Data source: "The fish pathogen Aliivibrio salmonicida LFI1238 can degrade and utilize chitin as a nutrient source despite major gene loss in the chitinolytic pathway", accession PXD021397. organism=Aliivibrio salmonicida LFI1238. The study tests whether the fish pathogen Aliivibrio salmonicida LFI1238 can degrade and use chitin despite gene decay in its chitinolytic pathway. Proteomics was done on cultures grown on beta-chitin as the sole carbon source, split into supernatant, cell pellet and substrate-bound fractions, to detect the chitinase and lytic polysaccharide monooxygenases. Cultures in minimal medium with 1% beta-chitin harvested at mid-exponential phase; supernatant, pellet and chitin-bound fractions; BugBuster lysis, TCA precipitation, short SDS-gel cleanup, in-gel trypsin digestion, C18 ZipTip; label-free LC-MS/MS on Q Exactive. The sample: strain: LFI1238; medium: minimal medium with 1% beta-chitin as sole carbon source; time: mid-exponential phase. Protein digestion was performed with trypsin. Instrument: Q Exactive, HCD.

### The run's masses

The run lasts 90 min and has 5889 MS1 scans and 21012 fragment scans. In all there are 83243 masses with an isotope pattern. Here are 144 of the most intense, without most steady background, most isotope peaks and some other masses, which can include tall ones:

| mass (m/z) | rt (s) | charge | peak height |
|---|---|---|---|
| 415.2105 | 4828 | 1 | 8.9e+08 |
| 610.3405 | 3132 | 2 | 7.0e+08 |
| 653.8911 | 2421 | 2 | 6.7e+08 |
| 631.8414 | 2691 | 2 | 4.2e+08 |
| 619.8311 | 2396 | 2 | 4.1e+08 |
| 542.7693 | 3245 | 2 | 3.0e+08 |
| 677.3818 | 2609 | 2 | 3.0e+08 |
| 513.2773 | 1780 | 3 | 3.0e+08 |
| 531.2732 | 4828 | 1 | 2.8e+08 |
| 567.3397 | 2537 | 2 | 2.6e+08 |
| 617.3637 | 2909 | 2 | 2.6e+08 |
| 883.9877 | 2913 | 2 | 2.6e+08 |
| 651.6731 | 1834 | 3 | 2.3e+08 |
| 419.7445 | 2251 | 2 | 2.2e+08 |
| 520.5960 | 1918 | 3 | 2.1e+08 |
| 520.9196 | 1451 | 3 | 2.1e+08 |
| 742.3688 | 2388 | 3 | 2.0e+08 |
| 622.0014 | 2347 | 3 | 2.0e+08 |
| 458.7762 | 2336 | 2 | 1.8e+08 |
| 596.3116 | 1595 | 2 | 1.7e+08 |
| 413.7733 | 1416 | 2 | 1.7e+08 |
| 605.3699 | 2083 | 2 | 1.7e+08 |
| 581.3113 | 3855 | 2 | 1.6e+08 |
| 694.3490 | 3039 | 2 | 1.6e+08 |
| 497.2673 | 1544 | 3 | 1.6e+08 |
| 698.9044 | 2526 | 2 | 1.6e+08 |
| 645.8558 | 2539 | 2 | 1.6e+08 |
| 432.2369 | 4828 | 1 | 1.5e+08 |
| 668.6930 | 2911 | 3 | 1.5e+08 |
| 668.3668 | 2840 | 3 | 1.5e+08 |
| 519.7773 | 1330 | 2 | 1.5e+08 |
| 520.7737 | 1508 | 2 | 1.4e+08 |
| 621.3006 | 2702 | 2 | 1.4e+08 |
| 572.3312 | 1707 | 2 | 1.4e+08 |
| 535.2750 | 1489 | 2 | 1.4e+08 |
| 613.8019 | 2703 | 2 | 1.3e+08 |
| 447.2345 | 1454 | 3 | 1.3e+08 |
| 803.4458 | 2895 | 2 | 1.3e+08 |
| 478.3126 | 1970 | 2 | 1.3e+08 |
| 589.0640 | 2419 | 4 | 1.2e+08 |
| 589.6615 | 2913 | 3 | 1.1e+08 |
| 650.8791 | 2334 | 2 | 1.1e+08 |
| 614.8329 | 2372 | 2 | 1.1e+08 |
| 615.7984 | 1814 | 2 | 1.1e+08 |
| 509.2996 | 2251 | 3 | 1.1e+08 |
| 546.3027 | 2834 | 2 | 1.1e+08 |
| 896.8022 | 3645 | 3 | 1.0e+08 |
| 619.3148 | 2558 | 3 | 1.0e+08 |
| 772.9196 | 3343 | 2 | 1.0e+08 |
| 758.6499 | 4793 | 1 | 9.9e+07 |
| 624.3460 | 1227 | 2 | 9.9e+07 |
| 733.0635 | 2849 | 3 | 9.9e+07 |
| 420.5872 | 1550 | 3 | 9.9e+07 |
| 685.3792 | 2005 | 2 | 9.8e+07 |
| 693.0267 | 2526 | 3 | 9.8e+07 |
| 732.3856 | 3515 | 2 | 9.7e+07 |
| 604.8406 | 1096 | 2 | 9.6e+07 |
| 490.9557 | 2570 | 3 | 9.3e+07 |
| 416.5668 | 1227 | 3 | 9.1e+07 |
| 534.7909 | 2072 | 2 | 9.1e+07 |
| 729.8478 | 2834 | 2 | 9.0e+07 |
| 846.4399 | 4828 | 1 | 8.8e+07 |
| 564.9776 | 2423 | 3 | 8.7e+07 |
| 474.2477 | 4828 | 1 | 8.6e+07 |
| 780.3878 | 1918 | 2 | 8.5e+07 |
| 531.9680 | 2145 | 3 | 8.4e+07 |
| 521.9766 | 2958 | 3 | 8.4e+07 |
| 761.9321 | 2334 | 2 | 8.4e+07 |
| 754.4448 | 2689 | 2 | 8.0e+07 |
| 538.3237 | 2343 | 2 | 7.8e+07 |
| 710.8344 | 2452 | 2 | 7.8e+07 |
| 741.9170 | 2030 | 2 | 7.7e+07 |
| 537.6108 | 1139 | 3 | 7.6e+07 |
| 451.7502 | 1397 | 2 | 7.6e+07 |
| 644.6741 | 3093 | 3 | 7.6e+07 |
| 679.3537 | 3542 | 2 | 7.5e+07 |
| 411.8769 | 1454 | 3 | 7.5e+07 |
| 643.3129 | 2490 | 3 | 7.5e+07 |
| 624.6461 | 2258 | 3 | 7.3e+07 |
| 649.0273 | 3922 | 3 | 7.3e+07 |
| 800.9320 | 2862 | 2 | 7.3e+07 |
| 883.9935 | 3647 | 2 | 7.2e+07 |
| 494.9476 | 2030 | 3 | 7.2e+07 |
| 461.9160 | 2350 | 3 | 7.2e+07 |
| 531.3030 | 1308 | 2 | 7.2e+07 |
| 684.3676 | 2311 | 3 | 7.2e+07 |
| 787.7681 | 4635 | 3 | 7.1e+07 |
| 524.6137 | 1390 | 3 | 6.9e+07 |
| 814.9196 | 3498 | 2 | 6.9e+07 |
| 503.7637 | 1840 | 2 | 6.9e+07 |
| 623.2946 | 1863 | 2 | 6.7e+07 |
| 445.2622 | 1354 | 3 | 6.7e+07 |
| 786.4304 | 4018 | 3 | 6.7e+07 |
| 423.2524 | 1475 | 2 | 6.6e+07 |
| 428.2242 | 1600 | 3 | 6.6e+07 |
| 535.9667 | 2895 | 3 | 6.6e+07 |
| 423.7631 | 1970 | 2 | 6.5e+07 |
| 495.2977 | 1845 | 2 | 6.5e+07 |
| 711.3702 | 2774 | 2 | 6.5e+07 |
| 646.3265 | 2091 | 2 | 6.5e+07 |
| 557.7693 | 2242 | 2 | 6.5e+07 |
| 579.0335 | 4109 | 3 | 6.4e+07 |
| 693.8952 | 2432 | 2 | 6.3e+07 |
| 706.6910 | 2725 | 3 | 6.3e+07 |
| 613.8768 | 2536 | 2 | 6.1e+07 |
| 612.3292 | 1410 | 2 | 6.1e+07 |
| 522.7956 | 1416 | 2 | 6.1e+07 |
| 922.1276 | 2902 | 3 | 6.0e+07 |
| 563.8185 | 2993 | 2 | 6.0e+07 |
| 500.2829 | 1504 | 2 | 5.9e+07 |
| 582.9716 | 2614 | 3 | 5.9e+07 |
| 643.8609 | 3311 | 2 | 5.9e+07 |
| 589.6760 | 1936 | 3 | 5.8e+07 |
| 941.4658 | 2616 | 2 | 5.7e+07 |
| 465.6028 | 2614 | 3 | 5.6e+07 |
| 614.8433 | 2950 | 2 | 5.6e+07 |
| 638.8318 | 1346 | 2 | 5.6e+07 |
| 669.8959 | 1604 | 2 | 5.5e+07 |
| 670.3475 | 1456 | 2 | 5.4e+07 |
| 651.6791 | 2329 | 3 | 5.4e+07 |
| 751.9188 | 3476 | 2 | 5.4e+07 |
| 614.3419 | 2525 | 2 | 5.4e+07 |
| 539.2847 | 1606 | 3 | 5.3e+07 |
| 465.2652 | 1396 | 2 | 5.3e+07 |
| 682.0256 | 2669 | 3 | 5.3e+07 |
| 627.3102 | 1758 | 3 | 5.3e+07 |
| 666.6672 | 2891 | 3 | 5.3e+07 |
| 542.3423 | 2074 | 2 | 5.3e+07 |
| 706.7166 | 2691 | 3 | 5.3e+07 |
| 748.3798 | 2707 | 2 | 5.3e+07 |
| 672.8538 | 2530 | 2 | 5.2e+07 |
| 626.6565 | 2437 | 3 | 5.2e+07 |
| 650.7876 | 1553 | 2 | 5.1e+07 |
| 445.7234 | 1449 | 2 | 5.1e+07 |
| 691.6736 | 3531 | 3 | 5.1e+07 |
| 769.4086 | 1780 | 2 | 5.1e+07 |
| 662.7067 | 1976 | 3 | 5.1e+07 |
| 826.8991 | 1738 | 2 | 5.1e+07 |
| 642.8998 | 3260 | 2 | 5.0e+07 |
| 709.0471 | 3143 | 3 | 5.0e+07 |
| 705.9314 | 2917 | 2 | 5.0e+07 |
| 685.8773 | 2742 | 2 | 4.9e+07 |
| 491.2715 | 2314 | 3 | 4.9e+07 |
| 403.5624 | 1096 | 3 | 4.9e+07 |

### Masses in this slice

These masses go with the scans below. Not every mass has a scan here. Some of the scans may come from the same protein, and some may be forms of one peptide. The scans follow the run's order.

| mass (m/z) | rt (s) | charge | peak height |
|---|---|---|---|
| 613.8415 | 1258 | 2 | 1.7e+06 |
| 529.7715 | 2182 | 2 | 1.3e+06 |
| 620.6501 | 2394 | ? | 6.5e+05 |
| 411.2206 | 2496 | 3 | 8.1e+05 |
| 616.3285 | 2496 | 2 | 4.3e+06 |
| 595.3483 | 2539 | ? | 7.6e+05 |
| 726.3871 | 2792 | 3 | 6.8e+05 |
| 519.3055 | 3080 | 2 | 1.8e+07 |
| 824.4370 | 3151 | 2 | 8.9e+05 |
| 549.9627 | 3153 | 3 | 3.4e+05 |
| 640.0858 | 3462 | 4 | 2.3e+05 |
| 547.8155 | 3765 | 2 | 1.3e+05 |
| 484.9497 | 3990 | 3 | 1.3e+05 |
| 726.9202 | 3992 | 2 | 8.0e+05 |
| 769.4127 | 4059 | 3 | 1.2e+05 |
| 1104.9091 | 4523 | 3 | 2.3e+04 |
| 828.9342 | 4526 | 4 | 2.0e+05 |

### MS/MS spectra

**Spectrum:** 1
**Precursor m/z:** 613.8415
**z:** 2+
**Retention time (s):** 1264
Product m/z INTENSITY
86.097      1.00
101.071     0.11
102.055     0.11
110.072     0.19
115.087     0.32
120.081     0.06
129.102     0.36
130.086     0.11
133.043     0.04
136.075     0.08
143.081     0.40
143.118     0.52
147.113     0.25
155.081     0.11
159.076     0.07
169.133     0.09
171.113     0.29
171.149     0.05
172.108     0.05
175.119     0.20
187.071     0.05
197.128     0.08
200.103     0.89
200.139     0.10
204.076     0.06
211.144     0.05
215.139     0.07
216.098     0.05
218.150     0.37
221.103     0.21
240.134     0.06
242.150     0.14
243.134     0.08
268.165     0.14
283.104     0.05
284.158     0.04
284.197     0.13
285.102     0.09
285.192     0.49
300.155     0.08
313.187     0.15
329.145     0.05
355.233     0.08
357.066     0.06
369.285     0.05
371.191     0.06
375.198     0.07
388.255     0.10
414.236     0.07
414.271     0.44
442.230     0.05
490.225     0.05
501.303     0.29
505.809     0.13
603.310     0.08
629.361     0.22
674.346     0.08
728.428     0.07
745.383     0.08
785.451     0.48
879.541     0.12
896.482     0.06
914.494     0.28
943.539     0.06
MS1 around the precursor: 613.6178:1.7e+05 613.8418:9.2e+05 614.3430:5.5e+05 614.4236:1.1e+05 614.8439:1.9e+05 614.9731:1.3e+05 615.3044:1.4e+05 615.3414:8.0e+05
Annotated peaks: 147.113 y1, 218.150 y2, 414.271 y4, 501.303 y5, 629.361 y6, 728.428 y7, 785.451 y8, 914.494 y9, 143.081 b2, 200.103 b3, 313.187 b4, 442.230 b5, 129.102 y1-H2O, 130.086 y1-NH3, 200.139 y2-H2O, 896.482 y9-H2O, 115.087 a2, 172.108 a3, 285.192 a4, 414.236 a5, 143.118 internal GL-CO, 159.076 internal EG-CO, 169.133 internal PV-CO, 171.113 internal GL, 187.071 internal EG, 197.128 internal PV, 215.139 internal LE-CO, 216.098 internal QS, 242.150 internal AGL, 243.134 internal LE, 268.165 internal PVA, 284.158 internal SPV, 300.155 internal GLE, 371.191 internal AGLE, 86.097 imm. L/I, 101.071 imm. Q, 102.055 imm. E
Proposed sequence: AAGLEGVQSPVAK
Conf.: 99%
From: Aspartate--tRNA ligase (aspS, B6EGJ1)

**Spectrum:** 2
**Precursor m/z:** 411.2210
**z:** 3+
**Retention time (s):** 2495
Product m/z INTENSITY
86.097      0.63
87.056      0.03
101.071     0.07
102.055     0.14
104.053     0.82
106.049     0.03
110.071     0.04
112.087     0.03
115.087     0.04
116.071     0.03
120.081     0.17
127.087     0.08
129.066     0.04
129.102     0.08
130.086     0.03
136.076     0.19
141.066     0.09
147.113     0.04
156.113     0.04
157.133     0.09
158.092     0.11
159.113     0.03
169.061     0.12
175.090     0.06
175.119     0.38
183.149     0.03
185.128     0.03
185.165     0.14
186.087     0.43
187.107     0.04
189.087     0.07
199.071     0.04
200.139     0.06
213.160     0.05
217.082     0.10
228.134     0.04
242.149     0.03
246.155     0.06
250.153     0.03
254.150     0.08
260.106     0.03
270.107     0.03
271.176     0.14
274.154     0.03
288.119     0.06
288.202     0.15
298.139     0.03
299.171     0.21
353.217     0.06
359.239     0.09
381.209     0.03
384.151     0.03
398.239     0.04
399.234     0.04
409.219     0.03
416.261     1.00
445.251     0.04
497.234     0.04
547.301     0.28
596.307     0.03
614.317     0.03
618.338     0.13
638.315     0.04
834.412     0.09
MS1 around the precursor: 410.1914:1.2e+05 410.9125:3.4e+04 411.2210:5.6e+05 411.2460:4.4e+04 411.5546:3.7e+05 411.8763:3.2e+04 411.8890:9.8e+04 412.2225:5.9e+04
Annotated peaks: 175.119 y1, 288.202 y2, 359.239 y3, 416.261 y4, 547.301 y5, 274.154 y5++, 618.338 y6, 834.412 y8, 186.087 b2, 299.171 b3, 398.239 b4, 614.317 b6, 399.234 y4-NH3, 169.061 b2-NH3, 381.209 b4-NH3, 596.307 b6-H2O, 158.092 a2, 271.176 a3, 101.071 internal GA-CO, 129.066 internal GA, 157.133 internal AL-CO, 159.113 internal VS-CO, 185.128 internal AL, 185.165 internal IV-CO, 187.107 internal VS, 189.087 internal SE-CO, 199.071 internal SE-H2O, 200.139 internal NI-CO, 213.160 internal IV, 217.082 internal SE, 228.134 internal NI, 242.149 internal GAL, 260.106 internal AMG, 270.107 internal SEA-H2O, 288.119 internal SEA, 86.097 imm. L/I, 87.056 imm. N, 102.055 imm. E, 104.053 imm. M, 112.087 imm. R-NH3
Proposed sequence: ANIVSEAMGALR
Conf.: 99%
From: Aspartate--tRNA ligase (aspS, B6EGJ1)

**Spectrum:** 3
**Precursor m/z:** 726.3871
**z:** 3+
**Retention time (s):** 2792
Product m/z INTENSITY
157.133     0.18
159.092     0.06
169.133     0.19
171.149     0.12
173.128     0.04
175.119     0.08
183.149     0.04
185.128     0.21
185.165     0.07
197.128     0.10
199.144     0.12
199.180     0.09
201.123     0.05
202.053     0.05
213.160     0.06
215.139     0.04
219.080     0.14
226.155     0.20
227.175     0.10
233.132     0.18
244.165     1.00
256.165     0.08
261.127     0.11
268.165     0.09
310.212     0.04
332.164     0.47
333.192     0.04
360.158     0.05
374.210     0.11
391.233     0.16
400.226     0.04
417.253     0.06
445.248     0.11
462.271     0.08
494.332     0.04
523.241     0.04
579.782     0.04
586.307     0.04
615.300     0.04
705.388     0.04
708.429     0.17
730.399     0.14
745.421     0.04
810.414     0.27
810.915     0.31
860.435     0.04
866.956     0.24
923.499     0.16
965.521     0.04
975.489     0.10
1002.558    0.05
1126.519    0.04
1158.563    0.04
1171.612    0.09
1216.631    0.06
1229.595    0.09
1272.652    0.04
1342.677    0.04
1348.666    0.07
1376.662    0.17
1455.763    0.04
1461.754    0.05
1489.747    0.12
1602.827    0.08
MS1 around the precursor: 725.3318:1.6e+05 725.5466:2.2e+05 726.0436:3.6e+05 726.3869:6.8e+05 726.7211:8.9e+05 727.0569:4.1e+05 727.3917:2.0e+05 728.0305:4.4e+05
Annotated peaks: 244.165 y2, 391.233 y3, 462.271 y4, 730.399 y13++, 810.414 y14++, 866.956 y15++, 923.499 y16++, 185.128 b2, 332.164 b3, 445.248 b4, 226.155 y2-H2O, 374.210 y3-NH3, 268.165 b3-CH4SO, 494.332 b5-CH4SO, 157.133 a2, 417.253 a4, 185.165 internal VI-CO, 199.180 internal LL-CO, 213.160 internal VI, 219.080 internal AM[Oxidation], 227.175 internal LL, 233.132 internal M[Oxidation]L-CO, 261.127 internal M[Oxidation]L, 810.915 y14++ isotope
Proposed sequence: LAM[Oxidation]LLC[Carbamidomethyl]GTENIRDVIAFPK
Conf.: 99%
From: Aspartate--tRNA ligase (aspS, B6EGJ1)

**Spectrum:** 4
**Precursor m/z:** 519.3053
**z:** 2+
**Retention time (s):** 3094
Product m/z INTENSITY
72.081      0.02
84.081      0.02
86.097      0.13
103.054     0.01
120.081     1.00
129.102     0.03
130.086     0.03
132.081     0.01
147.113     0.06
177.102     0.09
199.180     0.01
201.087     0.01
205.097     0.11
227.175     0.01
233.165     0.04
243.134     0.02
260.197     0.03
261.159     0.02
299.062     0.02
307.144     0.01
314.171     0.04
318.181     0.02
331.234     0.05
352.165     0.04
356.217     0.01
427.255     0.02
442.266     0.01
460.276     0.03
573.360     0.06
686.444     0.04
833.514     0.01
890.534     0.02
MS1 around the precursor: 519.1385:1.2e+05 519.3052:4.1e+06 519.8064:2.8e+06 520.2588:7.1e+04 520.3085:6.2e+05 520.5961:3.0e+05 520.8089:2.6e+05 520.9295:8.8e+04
Annotated peaks: 147.113 y1, 260.197 y2, 331.234 y3, 460.276 y4, 573.360 y5, 686.444 y6, 833.514 y7, 890.534 y8, 205.097 b2, 352.165 b3, 129.102 y1-H2O, 130.086 y1-NH3, 442.266 y4-H2O, 177.102 a2, 199.180 internal LL-CO, 201.087 internal EA, 227.175 internal LL, 233.165 internal FL-CO, 243.134 internal LE, 261.159 internal FL, 314.171 internal LEA, 318.181 internal GFL, 356.217 internal LLE, 427.255 internal LLEA, 84.081 imm. K-NH3, 86.097 imm. L/I, 120.081 imm. F
Proposed sequence: FGFLLEALK
Conf.: 99%
From: Aspartate--tRNA ligase (aspS, B6EGJ1)

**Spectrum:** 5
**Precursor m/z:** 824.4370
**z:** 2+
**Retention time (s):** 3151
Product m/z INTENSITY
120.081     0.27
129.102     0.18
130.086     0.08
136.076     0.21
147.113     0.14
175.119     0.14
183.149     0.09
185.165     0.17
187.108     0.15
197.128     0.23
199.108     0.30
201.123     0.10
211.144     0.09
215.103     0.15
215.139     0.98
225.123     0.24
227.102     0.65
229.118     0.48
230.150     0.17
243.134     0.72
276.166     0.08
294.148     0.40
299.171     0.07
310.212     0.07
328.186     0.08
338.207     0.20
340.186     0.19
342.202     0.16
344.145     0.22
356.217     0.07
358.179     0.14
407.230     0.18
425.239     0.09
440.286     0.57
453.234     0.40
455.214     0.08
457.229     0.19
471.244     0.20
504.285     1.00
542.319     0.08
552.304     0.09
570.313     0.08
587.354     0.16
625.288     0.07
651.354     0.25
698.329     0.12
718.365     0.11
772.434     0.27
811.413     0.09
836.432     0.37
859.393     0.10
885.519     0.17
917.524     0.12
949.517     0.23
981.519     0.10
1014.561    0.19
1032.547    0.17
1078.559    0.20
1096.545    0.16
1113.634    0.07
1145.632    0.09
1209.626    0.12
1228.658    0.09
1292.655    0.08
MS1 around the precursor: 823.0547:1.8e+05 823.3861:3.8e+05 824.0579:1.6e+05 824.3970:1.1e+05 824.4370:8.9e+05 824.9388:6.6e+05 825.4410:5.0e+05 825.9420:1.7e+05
Annotated peaks: 147.113 y1, 294.148 y2, 407.230 y3, 504.285 y4, 651.354 y5, 836.432 y7, 949.517 y8, 1078.559 y9, 1292.655 y11, 243.134 b2, 356.217 b3, 471.244 b4, 570.313 b5, 129.102 y1-H2O, 130.086 y1-NH3, 230.150 y2-CH4SO, 440.286 y4-CH4SO, 587.354 y5-CH4SO, 772.434 y7-CH4SO, 885.519 y8-CH4SO, 1014.561 y9-CH4SO, 1113.634 y10-CH4SO, 1228.658 y11-CH4SO, 225.123 b2-H2O, 338.207 b3-H2O, 453.234 b4-H2O, 552.304 b5-H2O, 215.139 a2, 542.319 a5, 183.149 internal PI-CO, 187.108 internal DV-CO, 201.123 internal LD-CO, 211.144 internal PI, 215.103 internal DV, 229.118 internal LD, 299.171 internal LGQ, 328.186 internal LDV, 342.202 internal LLD, 344.145 internal DVE, 358.179 internal PIM[Oxidation], 457.229 internal LDVE, 120.081 imm. F
Proposed sequence: ELLDVELGQFPIM[Oxidation]K
Conf.: 99%
From: Aspartate--tRNA ligase (aspS, B6EGJ1)

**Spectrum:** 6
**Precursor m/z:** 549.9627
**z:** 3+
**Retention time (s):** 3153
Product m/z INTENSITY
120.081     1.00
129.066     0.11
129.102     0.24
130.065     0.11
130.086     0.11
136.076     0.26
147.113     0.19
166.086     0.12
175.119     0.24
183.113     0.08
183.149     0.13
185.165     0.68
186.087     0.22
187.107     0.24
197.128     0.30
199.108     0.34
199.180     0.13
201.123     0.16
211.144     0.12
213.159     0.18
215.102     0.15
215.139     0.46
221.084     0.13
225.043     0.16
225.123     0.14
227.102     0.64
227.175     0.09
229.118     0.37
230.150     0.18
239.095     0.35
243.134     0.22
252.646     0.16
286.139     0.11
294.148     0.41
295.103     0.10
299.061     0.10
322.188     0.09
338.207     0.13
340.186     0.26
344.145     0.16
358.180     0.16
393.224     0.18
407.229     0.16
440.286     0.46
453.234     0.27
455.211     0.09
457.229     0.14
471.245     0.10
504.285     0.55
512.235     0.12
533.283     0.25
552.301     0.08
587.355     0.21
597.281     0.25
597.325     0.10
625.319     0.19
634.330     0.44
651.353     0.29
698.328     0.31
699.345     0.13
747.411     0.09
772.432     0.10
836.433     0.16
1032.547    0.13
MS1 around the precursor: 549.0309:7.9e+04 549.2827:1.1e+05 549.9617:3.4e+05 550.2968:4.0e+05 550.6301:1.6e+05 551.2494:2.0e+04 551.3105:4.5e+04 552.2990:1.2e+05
The same neutral mass as scan 5, in a different charge state and at about the same time. Shared peaks include scan 5's b2, b4, y1, y2, y3, y4, y5 and y7.
Annotated peaks: 147.113 y1, 294.148 y2, 407.229 y3, 504.285 y4, 252.646 y4++, 651.353 y5, 836.433 y7, 243.134 b2, 471.245 b4, 129.102 y1-H2O, 130.086 y1-NH3, 230.150 y2-CH4SO, 440.286 y4-CH4SO, 587.355 y5-CH4SO, 634.330 y5-NH3, 772.432 y7-CH4SO, 225.123 b2-H2O, 338.207 b3-H2O, 453.234 b4-H2O, 552.301 b5-H2O, 215.139 a2, 344.145 internal DVE, 358.180 internal PIM[Oxidation], 457.229 internal LDVE, 120.081 imm. F
Proposed sequence: ELLDVELGQFPIM[Oxidation]K
Conf.: 99%
From: Aspartate--tRNA ligase (aspS, B6EGJ1)

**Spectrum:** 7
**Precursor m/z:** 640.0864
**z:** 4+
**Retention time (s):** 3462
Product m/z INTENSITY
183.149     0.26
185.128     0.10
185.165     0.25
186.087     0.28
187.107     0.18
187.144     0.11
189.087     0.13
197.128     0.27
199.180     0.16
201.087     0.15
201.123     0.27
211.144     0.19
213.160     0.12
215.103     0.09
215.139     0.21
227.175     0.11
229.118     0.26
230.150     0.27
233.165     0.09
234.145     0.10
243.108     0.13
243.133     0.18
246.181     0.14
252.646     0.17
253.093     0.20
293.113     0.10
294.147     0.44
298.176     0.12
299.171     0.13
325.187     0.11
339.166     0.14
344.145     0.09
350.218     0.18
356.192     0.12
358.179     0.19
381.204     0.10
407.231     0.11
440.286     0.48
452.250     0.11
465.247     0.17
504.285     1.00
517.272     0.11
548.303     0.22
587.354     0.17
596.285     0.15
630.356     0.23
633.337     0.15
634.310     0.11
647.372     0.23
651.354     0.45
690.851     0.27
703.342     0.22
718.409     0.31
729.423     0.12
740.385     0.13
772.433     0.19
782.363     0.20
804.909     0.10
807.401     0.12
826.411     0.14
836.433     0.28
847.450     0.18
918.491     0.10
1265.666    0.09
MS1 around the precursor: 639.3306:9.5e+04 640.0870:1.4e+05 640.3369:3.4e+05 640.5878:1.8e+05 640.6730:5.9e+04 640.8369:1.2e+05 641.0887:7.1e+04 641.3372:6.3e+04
Against scan 6, this peptide measures about 909.45 Da heavier. The peaks in common include scan 6's y2, y3, y4, y4++, y5 and y7.
Annotated peaks: 294.147 y2, 407.231 y3, 504.285 y4, 252.646 y4++, 651.354 y5, 836.433 y7, 213.160 b2, 350.218 b3, 465.247 b4, 596.285 b5, 782.363 b6, 1265.666 b10, 633.337 b10++, 690.851 b11++, 740.385 b12++, 804.909 b13++, 230.150 y2-CH4SO, 440.286 y4-CH4SO, 587.354 y5-CH4SO, 772.433 y7-CH4SO, 185.165 a2, 299.171 internal LGQ, 344.145 internal DVE, 358.179 internal PIM[Oxidation]
Proposed sequence: LVHDMWKELLDVELGQFPIM[Oxidation]K
Conf.: 99%
From: Aspartate--tRNA ligase (aspS, B6EGJ1)

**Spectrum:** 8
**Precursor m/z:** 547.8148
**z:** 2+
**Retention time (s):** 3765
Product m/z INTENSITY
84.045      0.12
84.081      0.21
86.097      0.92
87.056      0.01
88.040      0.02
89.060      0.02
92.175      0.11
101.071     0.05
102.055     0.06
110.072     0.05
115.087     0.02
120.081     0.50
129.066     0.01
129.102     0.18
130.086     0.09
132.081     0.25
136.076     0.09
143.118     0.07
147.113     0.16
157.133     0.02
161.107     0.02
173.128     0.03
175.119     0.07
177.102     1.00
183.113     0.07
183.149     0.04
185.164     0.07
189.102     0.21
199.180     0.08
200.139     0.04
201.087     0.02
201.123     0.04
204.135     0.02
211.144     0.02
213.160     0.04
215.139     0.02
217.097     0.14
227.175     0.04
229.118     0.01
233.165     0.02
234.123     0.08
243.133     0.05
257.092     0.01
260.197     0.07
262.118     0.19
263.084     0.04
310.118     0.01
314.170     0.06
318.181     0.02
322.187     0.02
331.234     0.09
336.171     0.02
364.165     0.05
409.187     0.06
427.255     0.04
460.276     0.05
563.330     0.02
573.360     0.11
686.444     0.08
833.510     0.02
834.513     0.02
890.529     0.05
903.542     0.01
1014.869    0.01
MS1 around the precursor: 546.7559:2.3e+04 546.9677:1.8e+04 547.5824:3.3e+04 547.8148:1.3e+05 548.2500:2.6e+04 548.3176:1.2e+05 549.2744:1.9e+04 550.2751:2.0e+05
Compared with scan 4, the neutral mass is about 57.02 Da heavier. Shared peaks include that scan's y1, y2, y3, y4, y5, y6, y7 and y8. Shifted by that mass: that scan's b2 to 262.118, b3 to 409.187.
Annotated peaks: 147.113 y1, 260.197 y2, 331.234 y3, 460.276 y4, 573.360 y5, 686.444 y6, 833.510 y7, 890.529 y8, 262.118 b2, 409.187 b3, 129.102 y1-H2O, 130.086 y1-NH3, 177.102 a1, 234.123 a2, 199.180 internal LL-CO, 201.087 internal EA, 215.139 internal LE-CO, 227.175 internal LL, 243.133 internal LE, 314.170 internal LEA, 318.181 internal GFL, 427.255 internal LLEA, 84.045 imm. E-H2O, 84.081 imm. K-NH3, 86.097 imm. L/I, 102.055 imm. E, 120.081 imm. F
Proposed sequence: [Carbamidomethyl]-FGFLLEALK
Conf.: 85%
From: Aspartate--tRNA ligase (aspS, B6EGJ1)

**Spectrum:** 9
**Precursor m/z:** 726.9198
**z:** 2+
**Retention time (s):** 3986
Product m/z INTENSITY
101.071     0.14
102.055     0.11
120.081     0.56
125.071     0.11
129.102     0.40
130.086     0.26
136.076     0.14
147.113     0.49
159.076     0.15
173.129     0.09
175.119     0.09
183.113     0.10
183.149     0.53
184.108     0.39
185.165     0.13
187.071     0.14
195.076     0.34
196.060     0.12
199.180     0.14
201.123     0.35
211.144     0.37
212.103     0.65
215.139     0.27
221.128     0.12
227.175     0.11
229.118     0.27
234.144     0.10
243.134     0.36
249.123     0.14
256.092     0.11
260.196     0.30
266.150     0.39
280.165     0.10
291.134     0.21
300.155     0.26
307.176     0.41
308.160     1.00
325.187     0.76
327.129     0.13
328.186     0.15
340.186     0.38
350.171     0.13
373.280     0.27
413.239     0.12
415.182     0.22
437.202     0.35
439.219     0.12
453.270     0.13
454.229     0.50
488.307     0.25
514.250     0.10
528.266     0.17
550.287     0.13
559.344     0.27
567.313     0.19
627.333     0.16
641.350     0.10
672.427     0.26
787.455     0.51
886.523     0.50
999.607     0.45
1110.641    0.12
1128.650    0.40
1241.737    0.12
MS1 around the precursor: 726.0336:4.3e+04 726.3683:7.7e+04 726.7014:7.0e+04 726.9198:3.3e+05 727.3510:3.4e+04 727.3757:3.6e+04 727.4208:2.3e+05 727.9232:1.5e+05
Annotated peaks: 147.113 y1, 260.196 y2, 373.280 y3, 488.307 y4, 559.344 y5, 672.427 y6, 787.455 y7, 886.523 y8, 999.607 y9, 1128.650 y10, 1241.737 y11, 212.103 b2, 325.187 b3, 454.229 b4, 567.313 b5, 129.102 y1-H2O, 130.086 y1-NH3, 1110.641 y10-H2O, 195.076 b2-NH3, 307.176 b3-H2O, 308.160 b3-NH3, 437.202 b4-NH3, 550.287 b5-NH3, 184.108 a2, 159.076 internal AD-CO, 183.149 internal PL-CO, 187.071 internal AD, 199.180 internal LL-CO, 201.123 internal DI-CO, 211.144 internal PL, 215.139 internal LE-CO, 227.175 internal LL, 229.118 internal DI, 243.134 internal LE, 300.155 internal DIA, 328.186 internal LVD, 340.186 internal PLE, 413.239 internal IADL, 415.182 internal DIAD, 453.270 internal PLEL, 102.055 imm. E
Proposed sequence: NPLELVDIADLLK
Conf.: 99%
From: Aspartate--tRNA ligase (aspS, B6EGJ1)

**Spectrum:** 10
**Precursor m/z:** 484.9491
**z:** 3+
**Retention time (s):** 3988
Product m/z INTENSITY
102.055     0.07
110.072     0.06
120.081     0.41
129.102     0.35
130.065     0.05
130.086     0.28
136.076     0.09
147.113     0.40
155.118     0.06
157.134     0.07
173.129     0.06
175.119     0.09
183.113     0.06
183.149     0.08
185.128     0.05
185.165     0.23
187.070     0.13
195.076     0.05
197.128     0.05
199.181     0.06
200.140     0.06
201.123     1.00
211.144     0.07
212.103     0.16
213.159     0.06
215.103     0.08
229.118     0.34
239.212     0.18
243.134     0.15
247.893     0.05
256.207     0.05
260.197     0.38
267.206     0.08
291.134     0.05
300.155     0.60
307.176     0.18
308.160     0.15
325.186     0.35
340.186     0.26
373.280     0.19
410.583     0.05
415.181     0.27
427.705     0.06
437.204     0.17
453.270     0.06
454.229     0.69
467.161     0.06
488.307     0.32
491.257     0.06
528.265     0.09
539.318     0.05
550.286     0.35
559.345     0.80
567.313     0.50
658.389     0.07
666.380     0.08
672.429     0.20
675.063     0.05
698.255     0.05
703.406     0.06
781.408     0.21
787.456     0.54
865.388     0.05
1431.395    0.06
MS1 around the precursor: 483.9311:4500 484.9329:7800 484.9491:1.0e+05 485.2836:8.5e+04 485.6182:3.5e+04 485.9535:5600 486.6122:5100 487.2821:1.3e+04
The same neutral mass as scan 9, at another charge and at about the same time. Shared peaks include scan 9's b5, y1, y2, y3, y4, y5, y6 and y7.
Annotated peaks: 147.113 y1, 260.197 y2, 373.280 y3, 488.307 y4, 559.345 y5, 672.429 y6, 787.456 y7, 212.103 b2, 325.186 b3, 454.229 b4, 567.313 b5, 666.380 b6, 781.408 b7, 129.102 y1-H2O, 130.086 y1-NH3, 195.076 b2-NH3, 307.176 b3-H2O, 308.160 b3-NH3, 437.204 b4-NH3, 550.286 b5-NH3, 539.318 a5, 157.134 internal IA-CO, 183.149 internal PL-CO, 185.128 internal IA, 185.165 internal LV-CO, 187.070 internal AD, 201.123 internal DI-CO, 211.144 internal PL, 213.159 internal LV, 215.103 internal VD, 229.118 internal DI, 243.134 internal LE, 300.155 internal DIA, 340.186 internal PLE, 415.181 internal DIAD, 453.270 internal PLEL, 102.055 imm. E
Proposed sequence: NPLELVDIADLLK
Conf.: 99%
From: Aspartate--tRNA ligase (aspS, B6EGJ1)

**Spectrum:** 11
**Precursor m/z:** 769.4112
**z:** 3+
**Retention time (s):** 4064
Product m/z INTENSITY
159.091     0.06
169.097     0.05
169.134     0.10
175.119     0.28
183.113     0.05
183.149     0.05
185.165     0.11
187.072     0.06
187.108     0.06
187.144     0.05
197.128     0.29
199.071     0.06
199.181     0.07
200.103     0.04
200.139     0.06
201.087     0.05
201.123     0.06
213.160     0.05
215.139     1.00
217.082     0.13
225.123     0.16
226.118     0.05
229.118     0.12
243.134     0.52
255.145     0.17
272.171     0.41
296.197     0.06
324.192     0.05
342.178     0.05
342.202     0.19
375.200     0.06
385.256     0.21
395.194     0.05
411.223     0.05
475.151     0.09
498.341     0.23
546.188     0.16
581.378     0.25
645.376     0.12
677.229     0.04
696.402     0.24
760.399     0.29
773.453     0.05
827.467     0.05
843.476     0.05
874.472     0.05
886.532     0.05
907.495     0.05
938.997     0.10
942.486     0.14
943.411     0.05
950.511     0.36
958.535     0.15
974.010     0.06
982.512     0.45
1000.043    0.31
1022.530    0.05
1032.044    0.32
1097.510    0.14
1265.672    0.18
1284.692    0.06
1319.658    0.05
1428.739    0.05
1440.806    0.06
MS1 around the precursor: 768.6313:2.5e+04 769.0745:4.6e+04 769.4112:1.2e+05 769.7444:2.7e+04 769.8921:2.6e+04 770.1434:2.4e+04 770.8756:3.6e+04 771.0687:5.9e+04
Annotated peaks: nothing assigned
Proposed sequence: no reliable match

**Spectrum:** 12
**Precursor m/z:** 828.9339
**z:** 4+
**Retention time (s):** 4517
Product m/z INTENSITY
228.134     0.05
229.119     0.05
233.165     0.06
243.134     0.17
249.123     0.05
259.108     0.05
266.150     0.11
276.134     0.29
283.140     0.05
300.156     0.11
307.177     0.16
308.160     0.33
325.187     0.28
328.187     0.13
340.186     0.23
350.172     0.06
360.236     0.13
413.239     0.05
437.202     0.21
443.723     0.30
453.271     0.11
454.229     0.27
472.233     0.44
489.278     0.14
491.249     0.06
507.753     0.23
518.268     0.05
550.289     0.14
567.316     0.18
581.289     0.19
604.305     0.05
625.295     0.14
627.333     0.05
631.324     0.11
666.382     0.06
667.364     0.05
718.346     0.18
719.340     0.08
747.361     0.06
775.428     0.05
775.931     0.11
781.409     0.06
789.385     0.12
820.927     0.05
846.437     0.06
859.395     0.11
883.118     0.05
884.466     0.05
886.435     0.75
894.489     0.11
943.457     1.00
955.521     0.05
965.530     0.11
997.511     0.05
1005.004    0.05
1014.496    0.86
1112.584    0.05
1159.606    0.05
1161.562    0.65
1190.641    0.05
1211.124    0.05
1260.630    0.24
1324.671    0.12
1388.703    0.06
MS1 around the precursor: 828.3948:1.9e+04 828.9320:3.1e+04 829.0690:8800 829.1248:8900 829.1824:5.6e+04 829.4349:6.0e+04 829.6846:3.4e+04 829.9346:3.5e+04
Relative to scan 10, the neutral mass is about 1859.88 Da heavier. The peaks in common include that scan's b3, b4, b5, b6 and b7.
Annotated peaks: 360.236 y3, 489.278 y4, 604.305 y5, 718.346 y6, 789.385 y7, 886.435 y8, 443.723 y8++, 943.457 y9, 472.233 y9++, 1014.496 y10, 507.753 y10++, 1161.562 y11, 581.289 y11++, 1260.630 y12, 1388.703 y13, 883.118 y24+++, 325.187 b3, 454.229 b4, 567.316 b5, 666.382 b6, 781.409 b7, 894.489 b8, 965.530 b9, 775.428 b14++, 307.177 b3-H2O, 308.160 b3-NH3, 437.202 b4-NH3, 550.289 b5-NH3, 228.134 internal QV, 229.119 internal DI, 243.134 internal LE, 276.134 internal FQ, 283.140 internal PAN, 300.156 internal DIA, 328.187 internal LVD, 340.186 internal PLE, 413.239 internal IADL, 453.271 internal PLEL, 667.364 internal PLELVD
Proposed sequence: NPLELVDIADLLKDVEFQVFAGPANDEKGR
Conf.: 99%
From: Aspartate--tRNA ligase (aspS, B6EGJ1)

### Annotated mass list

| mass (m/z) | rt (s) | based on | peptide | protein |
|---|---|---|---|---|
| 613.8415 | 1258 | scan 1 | AAGLEGVQSPVAK | aspS |
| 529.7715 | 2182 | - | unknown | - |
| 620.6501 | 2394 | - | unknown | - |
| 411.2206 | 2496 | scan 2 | ANIVSEAMGALR | aspS |
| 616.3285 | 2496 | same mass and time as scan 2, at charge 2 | ANIVSEAMGALR | aspS |
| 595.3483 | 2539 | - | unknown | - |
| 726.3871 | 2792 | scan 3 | LAM[Oxidation]LLC[Carbamidomethyl]GTENIRDVIAFPK | aspS |
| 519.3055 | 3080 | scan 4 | FGFLLEALK | aspS |
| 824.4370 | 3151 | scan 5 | ELLDVELGQFPIM[Oxidation]K | aspS |
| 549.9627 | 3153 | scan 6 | ELLDVELGQFPIM[Oxidation]K | aspS |
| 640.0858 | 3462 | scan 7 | LVHDMWKELLDVELGQFPIM[Oxidation]K | aspS |
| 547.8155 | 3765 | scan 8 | [Carbamidomethyl]-FGFLLEALK | aspS |
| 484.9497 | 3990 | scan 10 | NPLELVDIADLLK | aspS |
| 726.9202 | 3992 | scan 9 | NPLELVDIADLLK | aspS |
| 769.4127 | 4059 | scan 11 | unknown | - |
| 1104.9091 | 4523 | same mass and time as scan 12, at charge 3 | NPLELVDIADLLKDVEFQVFAGPANDEKGR | aspS |
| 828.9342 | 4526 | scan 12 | NPLELVDIADLLKDVEFQVFAGPANDEKGR | aspS |

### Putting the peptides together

- Scans 1, 2, 3, 4, 5, 6, 7, 8, 9, 10 and 12: 8 peptides of Aspartate--tRNA ligase (aspS, B6EGJ1). These scans cover residues 251-271, 288-317, 358-370, 399-410, 514-522 and 538-556 of its 591 residues.